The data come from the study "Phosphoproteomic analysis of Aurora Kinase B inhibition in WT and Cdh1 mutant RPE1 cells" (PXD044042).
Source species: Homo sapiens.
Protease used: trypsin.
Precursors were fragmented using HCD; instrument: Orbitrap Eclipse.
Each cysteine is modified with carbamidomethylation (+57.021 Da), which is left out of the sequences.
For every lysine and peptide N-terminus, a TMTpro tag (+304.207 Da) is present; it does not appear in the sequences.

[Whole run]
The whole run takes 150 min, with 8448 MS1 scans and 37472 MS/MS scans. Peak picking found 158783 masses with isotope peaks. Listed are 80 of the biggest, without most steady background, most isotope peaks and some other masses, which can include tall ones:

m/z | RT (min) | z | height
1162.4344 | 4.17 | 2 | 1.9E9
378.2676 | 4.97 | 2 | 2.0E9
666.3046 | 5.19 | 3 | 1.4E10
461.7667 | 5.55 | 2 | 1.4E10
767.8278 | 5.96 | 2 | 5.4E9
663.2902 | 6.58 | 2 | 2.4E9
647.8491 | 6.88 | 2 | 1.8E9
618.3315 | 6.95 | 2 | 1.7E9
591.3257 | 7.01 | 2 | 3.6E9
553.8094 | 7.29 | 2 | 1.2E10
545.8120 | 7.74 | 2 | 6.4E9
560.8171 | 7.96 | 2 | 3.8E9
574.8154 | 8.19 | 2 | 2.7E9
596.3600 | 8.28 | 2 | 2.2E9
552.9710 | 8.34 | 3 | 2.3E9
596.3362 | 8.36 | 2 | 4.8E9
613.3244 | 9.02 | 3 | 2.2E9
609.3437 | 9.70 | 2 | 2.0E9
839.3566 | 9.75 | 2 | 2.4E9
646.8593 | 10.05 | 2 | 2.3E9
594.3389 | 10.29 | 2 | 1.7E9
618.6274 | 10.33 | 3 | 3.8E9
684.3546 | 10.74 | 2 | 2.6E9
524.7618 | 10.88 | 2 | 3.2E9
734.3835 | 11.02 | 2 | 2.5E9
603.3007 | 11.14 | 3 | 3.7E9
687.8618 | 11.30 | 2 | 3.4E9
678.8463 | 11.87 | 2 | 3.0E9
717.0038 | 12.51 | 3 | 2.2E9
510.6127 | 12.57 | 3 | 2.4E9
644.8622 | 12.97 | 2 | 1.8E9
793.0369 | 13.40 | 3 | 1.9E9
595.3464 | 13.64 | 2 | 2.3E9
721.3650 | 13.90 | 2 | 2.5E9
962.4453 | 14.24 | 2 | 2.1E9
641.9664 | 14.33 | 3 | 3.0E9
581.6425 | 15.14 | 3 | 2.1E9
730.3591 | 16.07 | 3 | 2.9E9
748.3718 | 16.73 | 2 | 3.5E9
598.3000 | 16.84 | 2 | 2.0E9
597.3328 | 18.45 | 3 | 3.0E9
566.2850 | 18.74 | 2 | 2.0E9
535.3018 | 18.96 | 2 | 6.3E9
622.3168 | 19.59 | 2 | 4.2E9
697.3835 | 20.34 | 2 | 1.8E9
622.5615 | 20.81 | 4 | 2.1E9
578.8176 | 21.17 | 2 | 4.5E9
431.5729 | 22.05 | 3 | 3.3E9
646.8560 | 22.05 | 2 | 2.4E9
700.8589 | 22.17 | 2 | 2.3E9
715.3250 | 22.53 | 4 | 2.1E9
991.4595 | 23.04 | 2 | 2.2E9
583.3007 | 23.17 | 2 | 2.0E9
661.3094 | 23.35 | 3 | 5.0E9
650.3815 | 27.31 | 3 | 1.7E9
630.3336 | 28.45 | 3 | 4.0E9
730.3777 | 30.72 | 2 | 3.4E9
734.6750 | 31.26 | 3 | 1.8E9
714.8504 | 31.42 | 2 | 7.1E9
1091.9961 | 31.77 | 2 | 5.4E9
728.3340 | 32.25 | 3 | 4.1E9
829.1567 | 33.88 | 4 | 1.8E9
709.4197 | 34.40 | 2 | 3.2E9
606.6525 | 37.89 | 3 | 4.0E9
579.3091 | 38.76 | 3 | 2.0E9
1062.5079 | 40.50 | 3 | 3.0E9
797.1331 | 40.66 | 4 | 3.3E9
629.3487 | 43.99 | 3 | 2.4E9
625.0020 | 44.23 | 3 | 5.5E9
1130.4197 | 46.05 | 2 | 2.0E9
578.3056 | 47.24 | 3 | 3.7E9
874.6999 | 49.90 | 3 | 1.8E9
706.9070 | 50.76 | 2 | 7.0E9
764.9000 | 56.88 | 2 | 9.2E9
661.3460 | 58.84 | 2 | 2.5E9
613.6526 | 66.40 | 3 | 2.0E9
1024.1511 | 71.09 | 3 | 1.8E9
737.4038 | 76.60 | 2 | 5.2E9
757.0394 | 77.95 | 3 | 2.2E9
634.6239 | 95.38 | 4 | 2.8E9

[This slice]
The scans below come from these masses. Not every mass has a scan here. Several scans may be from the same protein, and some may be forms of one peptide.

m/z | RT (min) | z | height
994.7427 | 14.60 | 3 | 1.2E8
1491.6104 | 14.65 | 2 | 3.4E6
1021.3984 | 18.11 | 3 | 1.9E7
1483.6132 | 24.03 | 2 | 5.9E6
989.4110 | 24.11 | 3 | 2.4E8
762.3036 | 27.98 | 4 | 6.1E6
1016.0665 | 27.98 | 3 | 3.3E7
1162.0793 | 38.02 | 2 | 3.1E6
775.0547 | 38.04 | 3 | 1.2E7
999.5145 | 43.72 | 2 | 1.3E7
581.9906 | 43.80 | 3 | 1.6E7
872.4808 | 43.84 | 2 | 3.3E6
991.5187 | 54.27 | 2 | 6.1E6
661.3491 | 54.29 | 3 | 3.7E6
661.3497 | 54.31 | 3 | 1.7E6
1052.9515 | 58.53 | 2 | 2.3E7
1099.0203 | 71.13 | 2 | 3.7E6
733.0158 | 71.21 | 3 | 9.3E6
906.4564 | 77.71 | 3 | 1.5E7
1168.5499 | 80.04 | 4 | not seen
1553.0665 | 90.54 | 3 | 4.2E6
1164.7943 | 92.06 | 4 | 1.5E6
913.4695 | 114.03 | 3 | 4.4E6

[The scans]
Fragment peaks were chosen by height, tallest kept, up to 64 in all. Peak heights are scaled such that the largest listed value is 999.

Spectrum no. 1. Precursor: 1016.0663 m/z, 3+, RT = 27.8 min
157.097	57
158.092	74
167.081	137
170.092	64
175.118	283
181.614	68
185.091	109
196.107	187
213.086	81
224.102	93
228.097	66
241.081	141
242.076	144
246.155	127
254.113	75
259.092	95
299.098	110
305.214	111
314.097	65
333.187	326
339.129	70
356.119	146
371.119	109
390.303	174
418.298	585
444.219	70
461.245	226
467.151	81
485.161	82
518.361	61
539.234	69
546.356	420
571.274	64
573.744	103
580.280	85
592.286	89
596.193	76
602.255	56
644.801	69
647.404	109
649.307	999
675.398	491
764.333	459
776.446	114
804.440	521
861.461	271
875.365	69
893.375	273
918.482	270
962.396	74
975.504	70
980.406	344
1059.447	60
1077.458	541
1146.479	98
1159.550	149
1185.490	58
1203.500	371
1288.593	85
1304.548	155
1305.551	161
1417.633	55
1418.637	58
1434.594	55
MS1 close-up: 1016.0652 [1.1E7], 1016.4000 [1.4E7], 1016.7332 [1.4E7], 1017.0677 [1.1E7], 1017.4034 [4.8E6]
Explained peaks: int. PS-CO 157.097; y1-NH3+ 158.092; int. PS-H2O 167.081; y1+ 175.118; int. PS 185.091; int. EE-H2O 241.081; y2+ 246.155; int. EE 259.092; cleaved tag 305.214; y3+ 333.187; a1+ 390.303; b1+ 418.298; y4-NH3+ 444.219; y4+ 461.245; a2+ 518.361; y10++ 539.234; b2+ 546.356; y11-H3PO4++ 573.744; y5+ 592.286; y12-H3PO4++ 602.255; a3+ 647.404; y6+ 649.307; b3+ 675.398; y7+ 764.333; a4+ 776.446; b4+ 804.440; b5+ 861.461; y8-H2O+ 875.365; y8+ 893.375; b6+ 918.482; y9-H2O+ 962.396; b7+ 975.504; y9+ 980.406; y10-H2O+ 1059.447; y10+ 1077.458; y11-H3PO4+ 1146.479; b9-H3PO4+ 1159.550; y12-H3PO4+ 1203.500; b10-H3PO4+ 1288.593; y13-H3PO4+ 1304.548; y13-H3PO4+ 13C 1305.551; b11-H3PO4+ 1417.633; b11-H3PO4+ 13C 1418.637
Peptide: LQEEGGGS[+79.9663]DEEETGS[+79.9663]PSEDGMQSAR, near certain, 99%

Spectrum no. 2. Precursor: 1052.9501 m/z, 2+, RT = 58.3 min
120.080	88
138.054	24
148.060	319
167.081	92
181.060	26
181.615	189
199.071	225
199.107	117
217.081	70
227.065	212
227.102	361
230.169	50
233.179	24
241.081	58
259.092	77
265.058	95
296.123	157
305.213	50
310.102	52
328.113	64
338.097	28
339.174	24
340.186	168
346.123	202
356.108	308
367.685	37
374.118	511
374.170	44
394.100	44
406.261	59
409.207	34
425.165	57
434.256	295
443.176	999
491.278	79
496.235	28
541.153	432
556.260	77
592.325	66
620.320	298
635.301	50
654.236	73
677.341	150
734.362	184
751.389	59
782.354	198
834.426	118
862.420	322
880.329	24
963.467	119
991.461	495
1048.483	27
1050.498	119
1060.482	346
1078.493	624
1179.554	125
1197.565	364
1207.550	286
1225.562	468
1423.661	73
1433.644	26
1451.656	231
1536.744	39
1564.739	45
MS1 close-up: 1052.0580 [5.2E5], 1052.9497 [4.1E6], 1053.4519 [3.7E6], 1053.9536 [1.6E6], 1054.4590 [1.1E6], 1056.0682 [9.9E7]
Explained peaks: imm. F 120.080; y1+ 148.060; int. ES-H2O 199.071; int. PE-CO 199.107; int. ES 217.081; int. PE 227.102; y2-H2O+ 259.092; int. PS[+79.9663] 265.058; cleaved tag 305.213; int. PEL 340.186; y3-H3PO4+ 346.123; int. FPE 374.170; int. PS[+79.9663]E 394.100; a1+ 406.261; b1+ 434.256; y4-H3PO4+ 443.176; b2+ 491.278; y4+ 541.153; y5-H3PO4+ 556.260; a3+ 592.325; b3+ 620.320; y5+ 654.236; b4+ 677.341; b5+ 734.362; y7-H3PO4+ 782.354; a6+ 834.426; b6+ 862.420; y7+ 880.329; a7+ 963.467; b7+ 991.461; a8+ 1050.498; b8-H2O+ 1060.482; b8+ 1078.493; a9+ 1197.565; b9-H2O+ 1207.550; b9+ 1225.562; a11+ 1423.661; b11-H2O+ 1433.644; b11+ 1451.656; a12+ 1536.744; b12+ 1564.739
Peptide: EGEGGQESFPELPS[+79.9663]EE, near certain, 99%

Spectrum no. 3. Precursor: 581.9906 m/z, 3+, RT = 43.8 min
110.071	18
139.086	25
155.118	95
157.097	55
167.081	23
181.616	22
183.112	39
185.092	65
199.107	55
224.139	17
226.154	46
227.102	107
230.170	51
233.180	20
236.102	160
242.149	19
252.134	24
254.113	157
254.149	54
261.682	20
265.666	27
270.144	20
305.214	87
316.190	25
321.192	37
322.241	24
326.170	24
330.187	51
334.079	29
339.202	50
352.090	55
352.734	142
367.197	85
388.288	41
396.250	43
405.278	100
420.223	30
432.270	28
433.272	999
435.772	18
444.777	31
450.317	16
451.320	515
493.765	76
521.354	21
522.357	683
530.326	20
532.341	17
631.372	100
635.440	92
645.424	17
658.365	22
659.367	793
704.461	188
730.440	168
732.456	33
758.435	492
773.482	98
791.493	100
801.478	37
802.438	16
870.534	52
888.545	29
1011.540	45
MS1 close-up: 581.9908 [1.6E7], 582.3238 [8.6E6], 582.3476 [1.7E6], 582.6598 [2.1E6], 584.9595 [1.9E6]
Explained peaks: int. PS-CO 157.097; int. PS-H2O 167.081; int. PS 185.092; int. PE-CO 199.107; int. PE 227.102; y2++ 261.682; cleaved tag 305.214; int. PEV 326.170; int. PSS[+79.9663]-H2O 334.079; int. PSS[+79.9663] 352.090; y4-H3PO4++ 352.734; y5-H3PO4++ 396.250; a1+ 405.278; b1+ 433.272; y6-H3PO4++ 444.777; y1+ 451.320; y6++ 493.765; y2+ 522.357; b2+ 530.326; a3+ 631.372; y3+ 635.440; b3+ 659.367; y4-H3PO4+ 704.461; a4+ 730.440; b4+ 758.435; y5-H3PO4+ 791.493; y4+ 802.438; y6-H3PO4+ 888.545; b7-H3PO4+ 1011.540
Peptide: QPEVPSS[+79.9663]LAK, near certain, 98%

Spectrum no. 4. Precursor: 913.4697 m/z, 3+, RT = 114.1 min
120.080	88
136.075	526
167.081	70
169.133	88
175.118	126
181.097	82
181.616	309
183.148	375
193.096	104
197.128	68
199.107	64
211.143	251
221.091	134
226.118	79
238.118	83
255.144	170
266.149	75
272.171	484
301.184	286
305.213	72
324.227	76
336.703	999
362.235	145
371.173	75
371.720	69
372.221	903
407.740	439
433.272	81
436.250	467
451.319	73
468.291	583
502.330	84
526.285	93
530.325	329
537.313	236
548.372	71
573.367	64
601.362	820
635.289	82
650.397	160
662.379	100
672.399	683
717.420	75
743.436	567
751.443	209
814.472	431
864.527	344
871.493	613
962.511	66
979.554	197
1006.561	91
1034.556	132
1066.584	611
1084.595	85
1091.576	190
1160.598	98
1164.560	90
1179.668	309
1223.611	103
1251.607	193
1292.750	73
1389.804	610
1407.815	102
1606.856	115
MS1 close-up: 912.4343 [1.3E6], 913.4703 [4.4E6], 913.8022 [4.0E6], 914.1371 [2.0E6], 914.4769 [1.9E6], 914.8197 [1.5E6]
Explained peaks: imm. Y 136.075; int. PV-CO 169.133; y1+ 175.118; int. PL-CO 183.148; int. GY-CO 193.096; int. PV 197.128; int. PL 211.143; int. GY 221.091; y2-NH3+ 255.144; y2+ 272.171; cleaved tag 305.213; int. PLL 324.227; b1+ 362.235; int. CPL 371.173; y4+ 468.291; a3+ 502.330; int. PLLSD 526.285; b3+ 530.325; y5-H3PO4+ 537.313; a4+ 573.367; b4+ 601.362; y5+ 635.289; y6-H3PO4+ 650.397; b5+ 672.399; b6+ 743.436; y7-H3PO4+ 751.443; b7+ 814.472; y8-H3PO4+ 864.527; b8+ 871.493; y8+ 962.511; y9-H3PO4+ 979.554; a9+ 1006.561; b9+ 1034.556; y10-H3PO4+ 1066.584; b10+ 1091.576; y10+ 1164.560; y11-H3PO4+ 1179.668; a11+ 1223.611; b11+ 1251.607; y12-H3PO4+ 1292.750; y13-H3PO4+ 1389.804; y15-H3PO4+ 1606.856
Peptide: GPAAAAAGYGCPLLSDLTLS[+79.9663]PVPR, near certain, 99%

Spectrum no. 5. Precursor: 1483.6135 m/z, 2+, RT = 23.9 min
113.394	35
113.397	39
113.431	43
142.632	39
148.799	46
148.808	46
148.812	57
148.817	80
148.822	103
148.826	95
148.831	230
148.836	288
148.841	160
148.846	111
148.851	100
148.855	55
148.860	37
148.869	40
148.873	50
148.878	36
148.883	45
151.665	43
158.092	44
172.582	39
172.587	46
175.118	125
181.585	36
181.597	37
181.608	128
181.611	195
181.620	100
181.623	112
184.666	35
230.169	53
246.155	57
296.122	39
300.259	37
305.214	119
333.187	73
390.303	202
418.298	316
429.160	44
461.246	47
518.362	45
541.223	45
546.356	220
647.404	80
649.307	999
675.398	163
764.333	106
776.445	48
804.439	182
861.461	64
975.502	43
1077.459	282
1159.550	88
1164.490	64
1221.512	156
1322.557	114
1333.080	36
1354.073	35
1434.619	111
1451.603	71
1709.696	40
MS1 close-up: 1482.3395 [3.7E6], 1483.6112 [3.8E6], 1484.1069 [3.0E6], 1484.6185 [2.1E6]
Relative to scan 1, this peptide measures about 79.96 Da lighter. Shared peaks include scan 1's b7+, y1+, y2+, y3+, y4+, y6+, y7+ and y10+.
Explained peaks: y1-NH3+ 158.092; y1+ 175.118; y2+ 246.155; cleaved tag 305.214; y3+ 333.187; a1+ 390.303; b1+ 418.298; int. PSED 429.160; y4+ 461.246; a2+ 518.362; b2+ 546.356; a3+ 647.404; y6+ 649.307; b3+ 675.398; y7+ 764.333; a4+ 776.445; b4+ 804.439; b5+ 861.461; b7+ 975.502; y10+ 1077.459; b9-H3PO4+ 1159.550; y11+ 1164.490; y12+ 1221.512; y13+ 1322.557; prec-H3PO4++ 1434.619; y14+ 1451.603; y16+ 1709.696
Peptide: LQEEGGGS[+79.9663]DEEETGSPSEDGMQSAR, near certain, 99%

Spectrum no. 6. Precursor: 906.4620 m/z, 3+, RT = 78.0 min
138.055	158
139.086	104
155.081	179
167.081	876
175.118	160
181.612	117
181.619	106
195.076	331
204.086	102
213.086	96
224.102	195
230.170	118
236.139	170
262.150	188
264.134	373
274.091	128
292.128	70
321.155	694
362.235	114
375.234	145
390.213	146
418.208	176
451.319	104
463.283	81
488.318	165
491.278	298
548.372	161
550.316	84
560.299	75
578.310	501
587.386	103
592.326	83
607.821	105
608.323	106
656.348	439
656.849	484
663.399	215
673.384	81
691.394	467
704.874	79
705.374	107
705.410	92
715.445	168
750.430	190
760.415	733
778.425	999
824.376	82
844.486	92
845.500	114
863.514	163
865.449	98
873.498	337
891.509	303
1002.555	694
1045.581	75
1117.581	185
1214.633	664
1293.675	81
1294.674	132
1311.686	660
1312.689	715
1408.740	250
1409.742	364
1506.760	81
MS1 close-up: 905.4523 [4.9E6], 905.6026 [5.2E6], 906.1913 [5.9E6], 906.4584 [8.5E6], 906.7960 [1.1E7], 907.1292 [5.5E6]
Explained peaks: int. PG 155.081; y1+ 175.118; int. PD 213.086; y2+ 262.150; b1+ 362.235; y3+ 375.234; a2+ 463.283; y4+ 488.318; b2+ 491.278; a3+ 550.316; b3-H2O+ 560.299; b3+ 578.310; y5+ 587.386; y11++ 607.821; y11++ 13C 608.323; y12++ 656.348; y12++ 13C 656.849; a4+ 663.399; b4-H2O+ 673.384; b4+ 691.394; y13++ 704.874; y13++ 13C 705.374; y6+ 715.445; a5+ 750.430; b5-H2O+ 760.415; b5+ 778.425; y7+ 844.486; a6+ 863.514; b6-H2O+ 873.498; b6+ 891.509; y9+ 1002.555; b8+ 1045.581; y10+ 1117.581; y11+ 1214.633; y12-H2O+ 1293.675; y12+ 1311.686; y12+ 13C 1312.689; y13+ 1408.740; y13+ 13C 1409.742
Peptide: GESLSLPGPS[+79.9663]PPPDGTEQVIISR, near certain, 99%

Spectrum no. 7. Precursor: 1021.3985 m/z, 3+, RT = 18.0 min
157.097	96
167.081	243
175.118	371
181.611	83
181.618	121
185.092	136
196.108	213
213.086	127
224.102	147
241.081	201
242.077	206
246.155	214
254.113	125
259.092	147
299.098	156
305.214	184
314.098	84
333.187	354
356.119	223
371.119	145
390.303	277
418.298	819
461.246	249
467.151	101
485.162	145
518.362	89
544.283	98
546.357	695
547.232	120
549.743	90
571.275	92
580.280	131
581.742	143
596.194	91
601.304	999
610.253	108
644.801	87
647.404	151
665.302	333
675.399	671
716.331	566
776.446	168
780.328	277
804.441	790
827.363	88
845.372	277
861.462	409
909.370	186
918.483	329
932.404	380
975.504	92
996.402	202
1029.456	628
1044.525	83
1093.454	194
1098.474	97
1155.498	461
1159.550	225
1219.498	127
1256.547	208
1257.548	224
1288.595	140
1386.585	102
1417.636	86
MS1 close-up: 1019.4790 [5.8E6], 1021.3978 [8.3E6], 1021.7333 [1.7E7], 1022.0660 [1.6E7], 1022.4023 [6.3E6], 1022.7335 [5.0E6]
Against scan 1, the neutral mass is about 16.00 Da heavier. The peaks in common include scan 1's b4+, b5+, b6+, b7+, y1+, y2+, y3+ and y4+. Moved by the same mass: that scan's y6+ to 665.302, y7+ to 780.328, y8+ to 909.370, y9+ to 996.402, y10+ to 1093.454.
Explained peaks: int. PS-CO 157.097; int. PS-H2O 167.081; y1+ 175.118; int. PS 185.092; int. EE-H2O 241.081; y2+ 246.155; int. EE 259.092; cleaved tag 305.214; y3+ 333.187; a1+ 390.303; b1+ 418.298; y4+ 461.246; a2+ 518.362; y5-CH4SO+ 544.283; b2+ 546.357; y10++ 547.232; y11-H3PO4++ 581.742; y6-CH4SO+ 601.304; y12-H3PO4++ 610.253; a3+ 647.404; y6+ 665.302; b3+ 675.399; y7-CH4SO+ 716.331; a4+ 776.446; y7+ 780.328; b4+ 804.441; y8-CH4SO+ 845.372; b5+ 861.462; y8+ 909.370; b6+ 918.483; y9-CH4SO+ 932.404; b7+ 975.504; y9+ 996.402; y10-CH4SO+ 1029.456; b8-H3PO4+ 1044.525; y10+ 1093.454; b9-H3PO4+ 1159.550; y12-H3PO4+ 1219.498; b10-H3PO4+ 1288.595; b11-H3PO4+ 1417.636
Peptide: LQEEGGGS[+79.9663]DEEETGS[+79.9663]PSEDGM[+15.9949]QSAR, near certain, 99%

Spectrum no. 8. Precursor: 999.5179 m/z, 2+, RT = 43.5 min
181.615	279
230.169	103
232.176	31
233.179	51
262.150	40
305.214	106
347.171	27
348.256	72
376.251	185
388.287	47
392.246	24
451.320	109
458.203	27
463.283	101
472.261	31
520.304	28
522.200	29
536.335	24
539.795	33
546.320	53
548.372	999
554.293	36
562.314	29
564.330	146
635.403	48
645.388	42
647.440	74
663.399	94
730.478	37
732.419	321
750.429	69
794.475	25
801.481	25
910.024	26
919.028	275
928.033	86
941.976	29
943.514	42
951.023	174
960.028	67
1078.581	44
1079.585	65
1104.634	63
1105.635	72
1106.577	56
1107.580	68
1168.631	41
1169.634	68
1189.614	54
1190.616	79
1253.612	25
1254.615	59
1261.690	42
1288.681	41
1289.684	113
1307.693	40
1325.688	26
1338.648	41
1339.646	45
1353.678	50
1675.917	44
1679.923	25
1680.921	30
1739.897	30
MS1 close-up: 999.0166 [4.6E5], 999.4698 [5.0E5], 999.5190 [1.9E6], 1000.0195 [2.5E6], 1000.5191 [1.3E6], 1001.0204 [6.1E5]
Explained peaks: cleaved tag 305.214; a1+ 348.256; b1+ 376.251; y1+ 451.320; b2+ 463.283; int. PGGYM[+15.9949] 522.200; a3+ 536.335; b3-H2O+ 546.320; y2+ 548.372; b3+ 564.330; a4+ 635.403; b4-H2O+ 645.388; y3+ 647.440; b4+ 663.399; y4-CH4SO+ 730.478; b5-H3PO4+ 732.419; y4+ 794.475; b8-H3PO4+ 943.514; y8-CH4SO+ 1104.634; y8-CH4SO+ 13C 1105.635; b9-H3PO4+ 1106.577; b9-H3PO4+ 13C 1107.580; y8+ 1168.631; b10-H3PO4+ 1253.612
Peptide: ASTVS[+79.9663]PGGYM[+15.9949]VPK, near certain, 99%

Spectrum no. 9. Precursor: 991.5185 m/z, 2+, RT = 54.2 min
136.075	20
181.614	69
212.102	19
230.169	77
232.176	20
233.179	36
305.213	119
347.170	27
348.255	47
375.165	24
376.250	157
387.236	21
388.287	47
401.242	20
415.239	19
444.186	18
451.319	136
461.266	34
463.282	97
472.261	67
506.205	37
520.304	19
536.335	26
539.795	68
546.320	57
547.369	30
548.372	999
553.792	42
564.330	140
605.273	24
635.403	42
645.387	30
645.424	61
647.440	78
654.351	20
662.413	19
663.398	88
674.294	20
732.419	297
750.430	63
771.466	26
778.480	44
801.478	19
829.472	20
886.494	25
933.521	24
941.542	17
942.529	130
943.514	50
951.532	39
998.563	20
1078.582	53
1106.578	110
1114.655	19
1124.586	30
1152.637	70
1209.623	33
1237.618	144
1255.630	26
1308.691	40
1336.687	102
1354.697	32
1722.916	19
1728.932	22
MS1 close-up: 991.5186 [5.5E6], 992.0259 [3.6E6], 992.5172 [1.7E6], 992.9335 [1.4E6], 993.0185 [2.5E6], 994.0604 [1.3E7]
Relative to scan 8, the neutral mass is about 16.00 Da lighter. Recurring here: scan 8's b1+, b2+, b3+, b4+, y1+, y2+ and y3+. Shifted by that mass: that scan's y4+ to 778.480, y8+ to 1152.637.
Explained peaks: imm. Y 136.075; int. PGG 212.102; cleaved tag 305.213; a1+ 348.255; int. PGGY 375.165; b1+ 376.250; y1+ 451.319; b2+ 463.282; int. PGGYM 506.205; a3+ 536.335; b3-H2O+ 546.320; y2+ 548.372; b3+ 564.330; int. PGGYMV 605.273; a4+ 635.403; b4-H2O+ 645.387; y3+ 647.440; b4+ 663.398; b5-H3PO4+ 732.419; y4+ 778.480; b6-H3PO4+ 829.472; b7-H3PO4+ 886.494; y5+ 941.542; prec-H3PO4++ 942.529; b8-H3PO4+ 943.514; y6+ 998.563; b9-H3PO4+ 1106.578; y8+ 1152.637; b10-H3PO4+ 1237.618; b11-H3PO4+ 1336.687
Peptide: ASTVS[+79.9663]PGGYMVPK, near certain, 99%

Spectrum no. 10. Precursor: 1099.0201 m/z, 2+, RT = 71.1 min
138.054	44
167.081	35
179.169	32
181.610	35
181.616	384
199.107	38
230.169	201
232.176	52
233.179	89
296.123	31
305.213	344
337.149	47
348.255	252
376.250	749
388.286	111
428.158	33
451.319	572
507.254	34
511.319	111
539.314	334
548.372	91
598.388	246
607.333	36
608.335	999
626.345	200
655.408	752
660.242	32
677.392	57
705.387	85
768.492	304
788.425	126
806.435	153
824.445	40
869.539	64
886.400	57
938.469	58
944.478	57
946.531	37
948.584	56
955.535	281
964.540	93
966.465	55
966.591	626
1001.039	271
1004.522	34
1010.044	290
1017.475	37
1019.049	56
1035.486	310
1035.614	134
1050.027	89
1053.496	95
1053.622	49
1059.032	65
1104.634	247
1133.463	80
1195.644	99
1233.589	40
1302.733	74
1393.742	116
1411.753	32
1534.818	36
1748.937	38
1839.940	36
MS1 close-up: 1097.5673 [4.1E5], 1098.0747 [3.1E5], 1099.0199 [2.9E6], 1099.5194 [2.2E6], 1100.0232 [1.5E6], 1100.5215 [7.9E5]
Explained peaks: int. PT 199.107; cleaved tag 305.213; a1+ 348.255; b1+ 376.250; y1+ 451.319; a2+ 511.319; b2+ 539.314; y2+ 598.388; b3-H3PO4+ 608.335; y3+ 655.408; b4-H3PO4+ 705.387; y4+ 768.492; b5-H3PO4+ 806.435; y5+ 869.539; b5-H2O+ 886.400; y6-H2O+ 948.584; b6-H3PO4+ 966.465; y6+ 966.591; y7-H3PO4+ 1035.614; prec-H3PO4++ 1050.027; b7-H3PO4+ 1133.463; y8-H3PO4+ 1195.644; y10-H3PO4+ 1393.742
Peptide: AYS[+79.9663]PTCS[+79.9663]PTLGFK, very likely, 95%

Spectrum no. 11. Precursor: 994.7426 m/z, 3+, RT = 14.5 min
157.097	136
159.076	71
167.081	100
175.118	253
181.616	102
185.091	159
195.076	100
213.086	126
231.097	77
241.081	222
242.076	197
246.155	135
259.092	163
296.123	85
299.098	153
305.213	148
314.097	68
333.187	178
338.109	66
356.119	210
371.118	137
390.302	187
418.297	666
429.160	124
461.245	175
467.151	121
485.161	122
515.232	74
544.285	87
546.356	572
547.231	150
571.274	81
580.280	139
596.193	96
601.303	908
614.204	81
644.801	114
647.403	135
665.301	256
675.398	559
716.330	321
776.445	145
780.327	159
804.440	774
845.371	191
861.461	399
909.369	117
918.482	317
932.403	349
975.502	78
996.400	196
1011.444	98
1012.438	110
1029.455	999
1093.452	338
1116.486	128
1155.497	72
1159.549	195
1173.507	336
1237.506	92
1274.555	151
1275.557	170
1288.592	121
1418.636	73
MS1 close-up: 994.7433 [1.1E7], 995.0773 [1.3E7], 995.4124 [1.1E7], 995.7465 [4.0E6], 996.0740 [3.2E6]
Against scan 7, this peptide measures about 79.97 Da lighter. Shared peaks include scan 7's y3+, y4+, y6+, y7+, y8+, y9+, y10+ and y10++.
Explained peaks: int. SP-CO 157.097; int. TG 159.076; int. SP-H2O 167.081; y1+ 175.118; int. SP 185.091; int. ET-H2O 213.086; int. ET 231.097; int. EE-H2O 241.081; y2+ 246.155; int. EE 259.092; cleaved tag 305.213; y3+ 333.187; a1+ 390.302; b1+ 418.297; int. PSED 429.160; y4+ 461.245; y10-CH4SO++ 515.232; y5-CH4SO+ 544.285; b2+ 546.356; y10++ 547.231; y6-CH4SO+ 601.303; a3+ 647.403; y6+ 665.301; b3+ 675.398; y7-CH4SO+ 716.330; a4+ 776.445; y7+ 780.327; b4+ 804.440; y8-CH4SO+ 845.371; b5+ 861.461; y8+ 909.369; b6+ 918.482; y9-CH4SO+ 932.403; b7+ 975.502; y9+ 996.400; y10-CH4SO+ 1029.455; y10+ 1093.452; y11-CH4SO+ 1116.486; b9-H3PO4+ 1159.549; y12-CH4SO+ 1173.507; y12+ 1237.506; y13-CH4SO+ 1274.555; y13-CH4SO+ 13C 1275.557; b10-H3PO4+ 1288.592
Peptide: LQEEGGGS[+79.9663]DEEETGSPSEDGM[+15.9949]QSAR, near certain, 99%

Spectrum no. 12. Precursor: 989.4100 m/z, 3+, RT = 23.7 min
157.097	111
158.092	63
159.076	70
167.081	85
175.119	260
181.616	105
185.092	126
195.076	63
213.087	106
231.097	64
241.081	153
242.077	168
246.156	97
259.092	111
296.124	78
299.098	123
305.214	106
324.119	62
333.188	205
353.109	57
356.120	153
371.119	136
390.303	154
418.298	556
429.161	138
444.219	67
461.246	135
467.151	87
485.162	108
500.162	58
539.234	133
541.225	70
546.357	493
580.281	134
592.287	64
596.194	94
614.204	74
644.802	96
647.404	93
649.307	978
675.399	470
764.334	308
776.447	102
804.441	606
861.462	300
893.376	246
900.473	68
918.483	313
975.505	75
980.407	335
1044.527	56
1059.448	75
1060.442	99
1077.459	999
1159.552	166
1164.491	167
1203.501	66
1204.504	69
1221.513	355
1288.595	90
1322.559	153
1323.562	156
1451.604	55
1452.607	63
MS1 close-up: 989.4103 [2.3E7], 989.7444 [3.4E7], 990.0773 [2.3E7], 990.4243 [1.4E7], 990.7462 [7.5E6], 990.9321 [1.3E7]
The same neutral mass as scan 5, in a different charge state and at about the same time. Shared peaks include scan 5's y4+, y6+, y7+, y10+, y11+, y12+, y13+ and y14+.
Explained peaks: int. SP-CO 157.097; y1-NH3+ 158.092; int. TG 159.076; int. SP-H2O 167.081; y1+ 175.119; int. SP 185.092; int. ET-H2O 213.087; int. ET 231.097; int. EE-H2O 241.081; y2+ 246.156; int. EE 259.092; cleaved tag 305.214; y3+ 333.188; a1+ 390.303; b1+ 418.298; int. PSED 429.161; y4-NH3+ 444.219; y4+ 461.246; y10++ 539.234; b2+ 546.357; y5+ 592.287; a3+ 647.404; y6+ 649.307; b3+ 675.399; y7+ 764.334; a4+ 776.447; b4+ 804.441; b5+ 861.462; y8+ 893.376; b6-H2O+ 900.473; b6+ 918.483; b7+ 975.505; y9+ 980.407; b8-H3PO4+ 1044.527; y10-H2O+ 1059.448; y10-NH3+ 1060.442; y10+ 1077.459; b9-H3PO4+ 1159.552; y11+ 1164.491; y12-H2O+ 1203.501; y12-H2O+ 13C 1204.504; y12+ 1221.513; b10-H3PO4+ 1288.595; y13+ 1322.559; y13+ 13C 1323.562; y14+ 1451.604; y14+ 13C 1452.607
Peptide: LQEEGGGS[+79.9663]DEEETGSPSEDGMQSAR, near certain, 99%

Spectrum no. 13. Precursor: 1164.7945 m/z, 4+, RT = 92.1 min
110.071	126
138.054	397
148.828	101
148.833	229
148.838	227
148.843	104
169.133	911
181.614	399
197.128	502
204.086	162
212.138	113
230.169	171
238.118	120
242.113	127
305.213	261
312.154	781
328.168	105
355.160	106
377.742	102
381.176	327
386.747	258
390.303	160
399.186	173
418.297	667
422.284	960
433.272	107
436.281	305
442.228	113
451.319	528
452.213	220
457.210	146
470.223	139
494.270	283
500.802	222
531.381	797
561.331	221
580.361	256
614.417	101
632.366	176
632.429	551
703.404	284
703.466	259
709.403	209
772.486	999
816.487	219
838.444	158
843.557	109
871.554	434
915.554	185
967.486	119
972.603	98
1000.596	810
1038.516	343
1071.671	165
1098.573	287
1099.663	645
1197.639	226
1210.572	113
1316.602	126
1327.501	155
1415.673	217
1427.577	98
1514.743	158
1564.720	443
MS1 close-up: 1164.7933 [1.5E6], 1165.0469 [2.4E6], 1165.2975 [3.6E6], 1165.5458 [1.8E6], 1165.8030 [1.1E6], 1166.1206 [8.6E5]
Explained peaks: imm. H 110.071; int. VP-CO 169.133; int. VP 197.128; cleaved tag 305.213; int. PVD 312.154; int. PVM 328.168; int. PQE 355.160; a1+ 390.303; int. PVDS 399.186; b1+ 418.297; y1+ 451.319; int. PVME 457.210; int. PVDSA 470.223; b2+ 531.381; y2+ 580.361; b3-H2O+ 614.417; b3+ 632.429; b4+ 703.466; y3+ 709.403; b5-H3PO4+ 772.486; y4+ 838.444; b6-H3PO4+ 871.554; y5+ 967.486; b7-H3PO4+ 1000.596; b7+ 1098.573; b8-H3PO4+ 1099.663; b8+ 1197.639; y7+ 1210.572; y10+ 1564.720
Peptide: LLTAS[+79.9663]VEVPVDSAPVMEEDTN[+0.9840]GESHVPQENEEEEEK, very likely, 90%

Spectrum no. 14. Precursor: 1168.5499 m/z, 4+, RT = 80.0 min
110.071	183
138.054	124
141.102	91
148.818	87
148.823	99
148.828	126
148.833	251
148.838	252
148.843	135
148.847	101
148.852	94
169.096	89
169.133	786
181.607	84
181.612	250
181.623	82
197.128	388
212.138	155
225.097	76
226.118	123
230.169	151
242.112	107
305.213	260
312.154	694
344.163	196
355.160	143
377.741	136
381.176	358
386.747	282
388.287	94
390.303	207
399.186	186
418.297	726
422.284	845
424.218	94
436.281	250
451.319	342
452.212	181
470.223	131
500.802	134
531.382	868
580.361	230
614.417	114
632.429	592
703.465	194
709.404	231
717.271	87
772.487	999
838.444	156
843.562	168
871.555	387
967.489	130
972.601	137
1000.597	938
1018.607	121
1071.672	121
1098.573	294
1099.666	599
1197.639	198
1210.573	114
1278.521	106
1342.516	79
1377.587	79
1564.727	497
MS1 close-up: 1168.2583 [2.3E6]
Relative to scan 13, the neutral mass is about 15.02 Da heavier. Shared peaks include scan 13's b8+, y1+, y2+, y3+, y4+, y5+, y7+ and y10+.
Explained peaks: imm. H 110.071; int. AP-CO 141.102; int. AP 169.096; int. VP-CO 169.133; int. VP 197.128; int. SH 225.097; int. PQ 226.118; cleaved tag 305.213; int. PVD 312.154; int. PVM[+15.9949] 344.163; int. PQE 355.160; a1+ 390.303; int. PVDS 399.186; b1+ 418.297; y1+ 451.319; int. PVDSA 470.223; b2+ 531.382; y2+ 580.361; b3-H2O+ 614.417; b3+ 632.429; b4+ 703.465; y3+ 709.404; int. PVM[+15.9949]EED 717.271; b5-H3PO4+ 772.487; y4+ 838.444; b6-H3PO4+ 871.555; y5+ 967.489; b7-H3PO4+ 1000.597; b7+ 1098.573; b8-H3PO4+ 1099.666; b8+ 1197.639; y7+ 1210.573; y10+ 1564.727
Peptide: LLTAS[+79.9663]VEVPVDSAPVM[+15.9949]EEDTNGESHVPQENEEEEEK, very likely, 90%

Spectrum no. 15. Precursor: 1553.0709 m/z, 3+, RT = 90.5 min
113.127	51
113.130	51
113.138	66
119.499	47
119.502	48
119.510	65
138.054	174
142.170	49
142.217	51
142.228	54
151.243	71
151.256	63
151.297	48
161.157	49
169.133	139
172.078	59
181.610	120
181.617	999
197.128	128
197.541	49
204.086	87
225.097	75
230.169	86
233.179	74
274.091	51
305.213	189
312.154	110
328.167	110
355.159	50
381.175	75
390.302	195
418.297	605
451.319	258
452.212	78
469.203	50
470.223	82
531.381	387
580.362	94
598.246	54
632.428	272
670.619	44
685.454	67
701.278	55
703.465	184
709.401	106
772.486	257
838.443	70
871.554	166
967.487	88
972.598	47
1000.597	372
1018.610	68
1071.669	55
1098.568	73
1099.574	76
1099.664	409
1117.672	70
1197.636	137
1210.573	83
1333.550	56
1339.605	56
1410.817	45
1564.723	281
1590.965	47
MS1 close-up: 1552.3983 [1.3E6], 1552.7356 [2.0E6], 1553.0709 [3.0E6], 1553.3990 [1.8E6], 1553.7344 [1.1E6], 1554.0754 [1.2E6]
Explained peaks: int. VP-CO 169.133; int. VP 197.128; int. SH 225.097; cleaved tag 305.213; int. PVD 312.154; int. PVM 328.167; int. PQE 355.159; a1+ 390.302; b1+ 418.297; y1+ 451.319; int. PQEN 469.203; int. PVDSA 470.223; b2+ 531.381; y2+ 580.362; int. PQENE 598.246; b3+ 632.428; b4-H2O+ 685.454; int. PVMEED 701.278; b4+ 703.465; y3+ 709.401; b5-H3PO4+ 772.486; y4+ 838.443; b6-H3PO4+ 871.554; y5+ 967.487; b7-H3PO4+ 1000.597; b7+ 1098.568; b7+ 13C 1099.574; b8-H3PO4+ 1099.664; b8+ 1197.636; y7+ 1210.573; y8+ 1339.605; b11-H3PO4+ 1410.817; y10+ 1564.723
Peptide: LLTAS[+79.9663]VEVPVDSAPVMEEDTNGESHVPQENEEEEEK with an M+2 precursor, very likely, 90%

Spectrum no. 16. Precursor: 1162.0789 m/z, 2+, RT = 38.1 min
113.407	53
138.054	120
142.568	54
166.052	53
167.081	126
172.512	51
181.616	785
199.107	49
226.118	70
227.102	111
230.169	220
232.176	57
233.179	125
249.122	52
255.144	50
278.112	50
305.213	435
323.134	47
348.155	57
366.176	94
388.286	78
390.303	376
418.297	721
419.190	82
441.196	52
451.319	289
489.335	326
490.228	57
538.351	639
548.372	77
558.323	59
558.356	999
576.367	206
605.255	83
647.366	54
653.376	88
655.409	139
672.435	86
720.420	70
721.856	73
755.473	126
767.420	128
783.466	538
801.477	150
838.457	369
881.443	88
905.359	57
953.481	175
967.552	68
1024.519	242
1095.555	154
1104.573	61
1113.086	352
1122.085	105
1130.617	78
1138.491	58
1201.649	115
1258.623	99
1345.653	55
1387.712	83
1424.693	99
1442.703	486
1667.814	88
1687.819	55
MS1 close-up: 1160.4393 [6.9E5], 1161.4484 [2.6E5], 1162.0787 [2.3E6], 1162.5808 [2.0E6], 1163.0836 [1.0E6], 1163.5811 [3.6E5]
Explained peaks: int. PQ 226.118; cleaved tag 305.213; int. PSY 348.155; a1+ 390.303; b1+ 418.297; int. PSYA 419.190; y1+ 451.319; b2+ 489.335; int. PSYAA 490.228; y2+ 538.351; b3-H3PO4+ 558.356; int. PSYAAD 605.255; y3+ 653.376; b4-H3PO4+ 655.409; y11++ 721.856; y4+ 767.420; b5-H3PO4+ 783.466; y5+ 838.457; b5+ 881.443; y6+ 953.481; b7-H3PO4+ 967.552; y7+ 1024.519; y8+ 1095.555; prec-H3PO4++ 1113.086; b8-H3PO4+ 1130.617; b9-H3PO4+ 1201.649; y9+ 1258.623; y10+ 1345.653; b11-H3PO4+ 1387.712; y11-H2O+ 1424.693; y11+ 1442.703; y13+ 1667.814; b14-H3PO4+ 1687.819
Peptide: LAS[+79.9663]PQPSYAADANDSK, near certain, 99%

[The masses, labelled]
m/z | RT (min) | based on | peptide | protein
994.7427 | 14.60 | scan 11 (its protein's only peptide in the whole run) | LQEEGGGS[+79.9663]DEEETGSPSEDGM[+15.9949]QSAR | PWP1 (rests on one peptide)
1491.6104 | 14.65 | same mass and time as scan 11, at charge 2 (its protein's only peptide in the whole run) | LQEEGGGS[+79.9663]DEEETGSPSEDGM[+15.9949]QSAR | PWP1 (rests on one peptide)
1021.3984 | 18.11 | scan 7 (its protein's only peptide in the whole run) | LQEEGGGS[+79.9663]DEEETGS[+79.9663]PSEDGM[+15.9949]QSAR | PWP1 (rests on one peptide)
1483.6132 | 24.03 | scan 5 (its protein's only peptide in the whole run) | LQEEGGGS[+79.9663]DEEETGSPSEDGMQSAR | PWP1 (rests on one peptide)
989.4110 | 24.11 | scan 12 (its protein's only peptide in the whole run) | LQEEGGGS[+79.9663]DEEETGSPSEDGMQSAR | PWP1 (rests on one peptide)
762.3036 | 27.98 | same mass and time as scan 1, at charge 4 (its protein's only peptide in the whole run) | LQEEGGGS[+79.9663]DEEETGS[+79.9663]PSEDGMQSAR | PWP1 (rests on one peptide)
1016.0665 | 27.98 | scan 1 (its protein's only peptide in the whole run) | LQEEGGGS[+79.9663]DEEETGS[+79.9663]PSEDGMQSAR | PWP1 (rests on one peptide)
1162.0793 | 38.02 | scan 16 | LAS[+79.9663]PQPSYAADANDSK | AHDC1
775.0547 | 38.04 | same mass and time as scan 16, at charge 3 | LAS[+79.9663]PQPSYAADANDSK | AHDC1
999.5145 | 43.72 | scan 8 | ASTVS[+79.9663]PGGYM[+15.9949]VPK | AHDC1
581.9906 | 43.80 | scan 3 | QPEVPSS[+79.9663]LAK | NIBAN1
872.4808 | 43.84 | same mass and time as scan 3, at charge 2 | QPEVPSS[+79.9663]LAK | NIBAN1
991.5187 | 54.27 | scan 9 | ASTVS[+79.9663]PGGYMVPK | AHDC1
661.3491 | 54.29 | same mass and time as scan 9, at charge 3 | ASTVS[+79.9663]PGGYMVPK | AHDC1
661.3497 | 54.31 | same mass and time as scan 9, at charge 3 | ASTVS[+79.9663]PGGYMVPK | AHDC1
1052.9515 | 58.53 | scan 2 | EGEGGQESFPELPS[+79.9663]EE | NIBAN1
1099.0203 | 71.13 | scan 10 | AYS[+79.9663]PTCS[+79.9663]PTLGFK | AHDC1
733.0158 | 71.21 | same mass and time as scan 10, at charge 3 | AYS[+79.9663]PTCS[+79.9663]PTLGFK | AHDC1
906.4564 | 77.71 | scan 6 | GESLSLPGPS[+79.9663]PPPDGTEQVIISR | NIBAN1
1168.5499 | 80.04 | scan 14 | LLTAS[+79.9663]VEVPVDSAPVM[+15.9949]EEDTNGESHVPQENEEEEEK | NIBAN1
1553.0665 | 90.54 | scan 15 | LLTAS[+79.9663]VEVPVDSAPVMEEDTNGESHVPQENEEEEEK with an M+2 precursor | NIBAN1
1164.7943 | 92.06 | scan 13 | LLTAS[+79.9663]VEVPVDSAPVMEEDTN[+0.9840]GESHVPQENEEEEEK | NIBAN1
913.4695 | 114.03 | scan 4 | GPAAAAAGYGCPLLSDLTLS[+79.9663]PVPR | AHDC1

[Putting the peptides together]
- Scans 2, 3, 6, 13, 14 and 15: 4 peptides of Protein Niban 1 (NIBAN1, Q9BZQ8). These scans cover residues 627-659, 715-750 and 913-928 of its 928 residues.
- Scans 4, 8, 9, 10 and 16: 4 peptides of Transcription factor Gibbin (AHDC1, Q5TGY3). These scans cover residues 594-609, 1060-1072, 1397-1409 and 1530-1553 of its 1603 residues.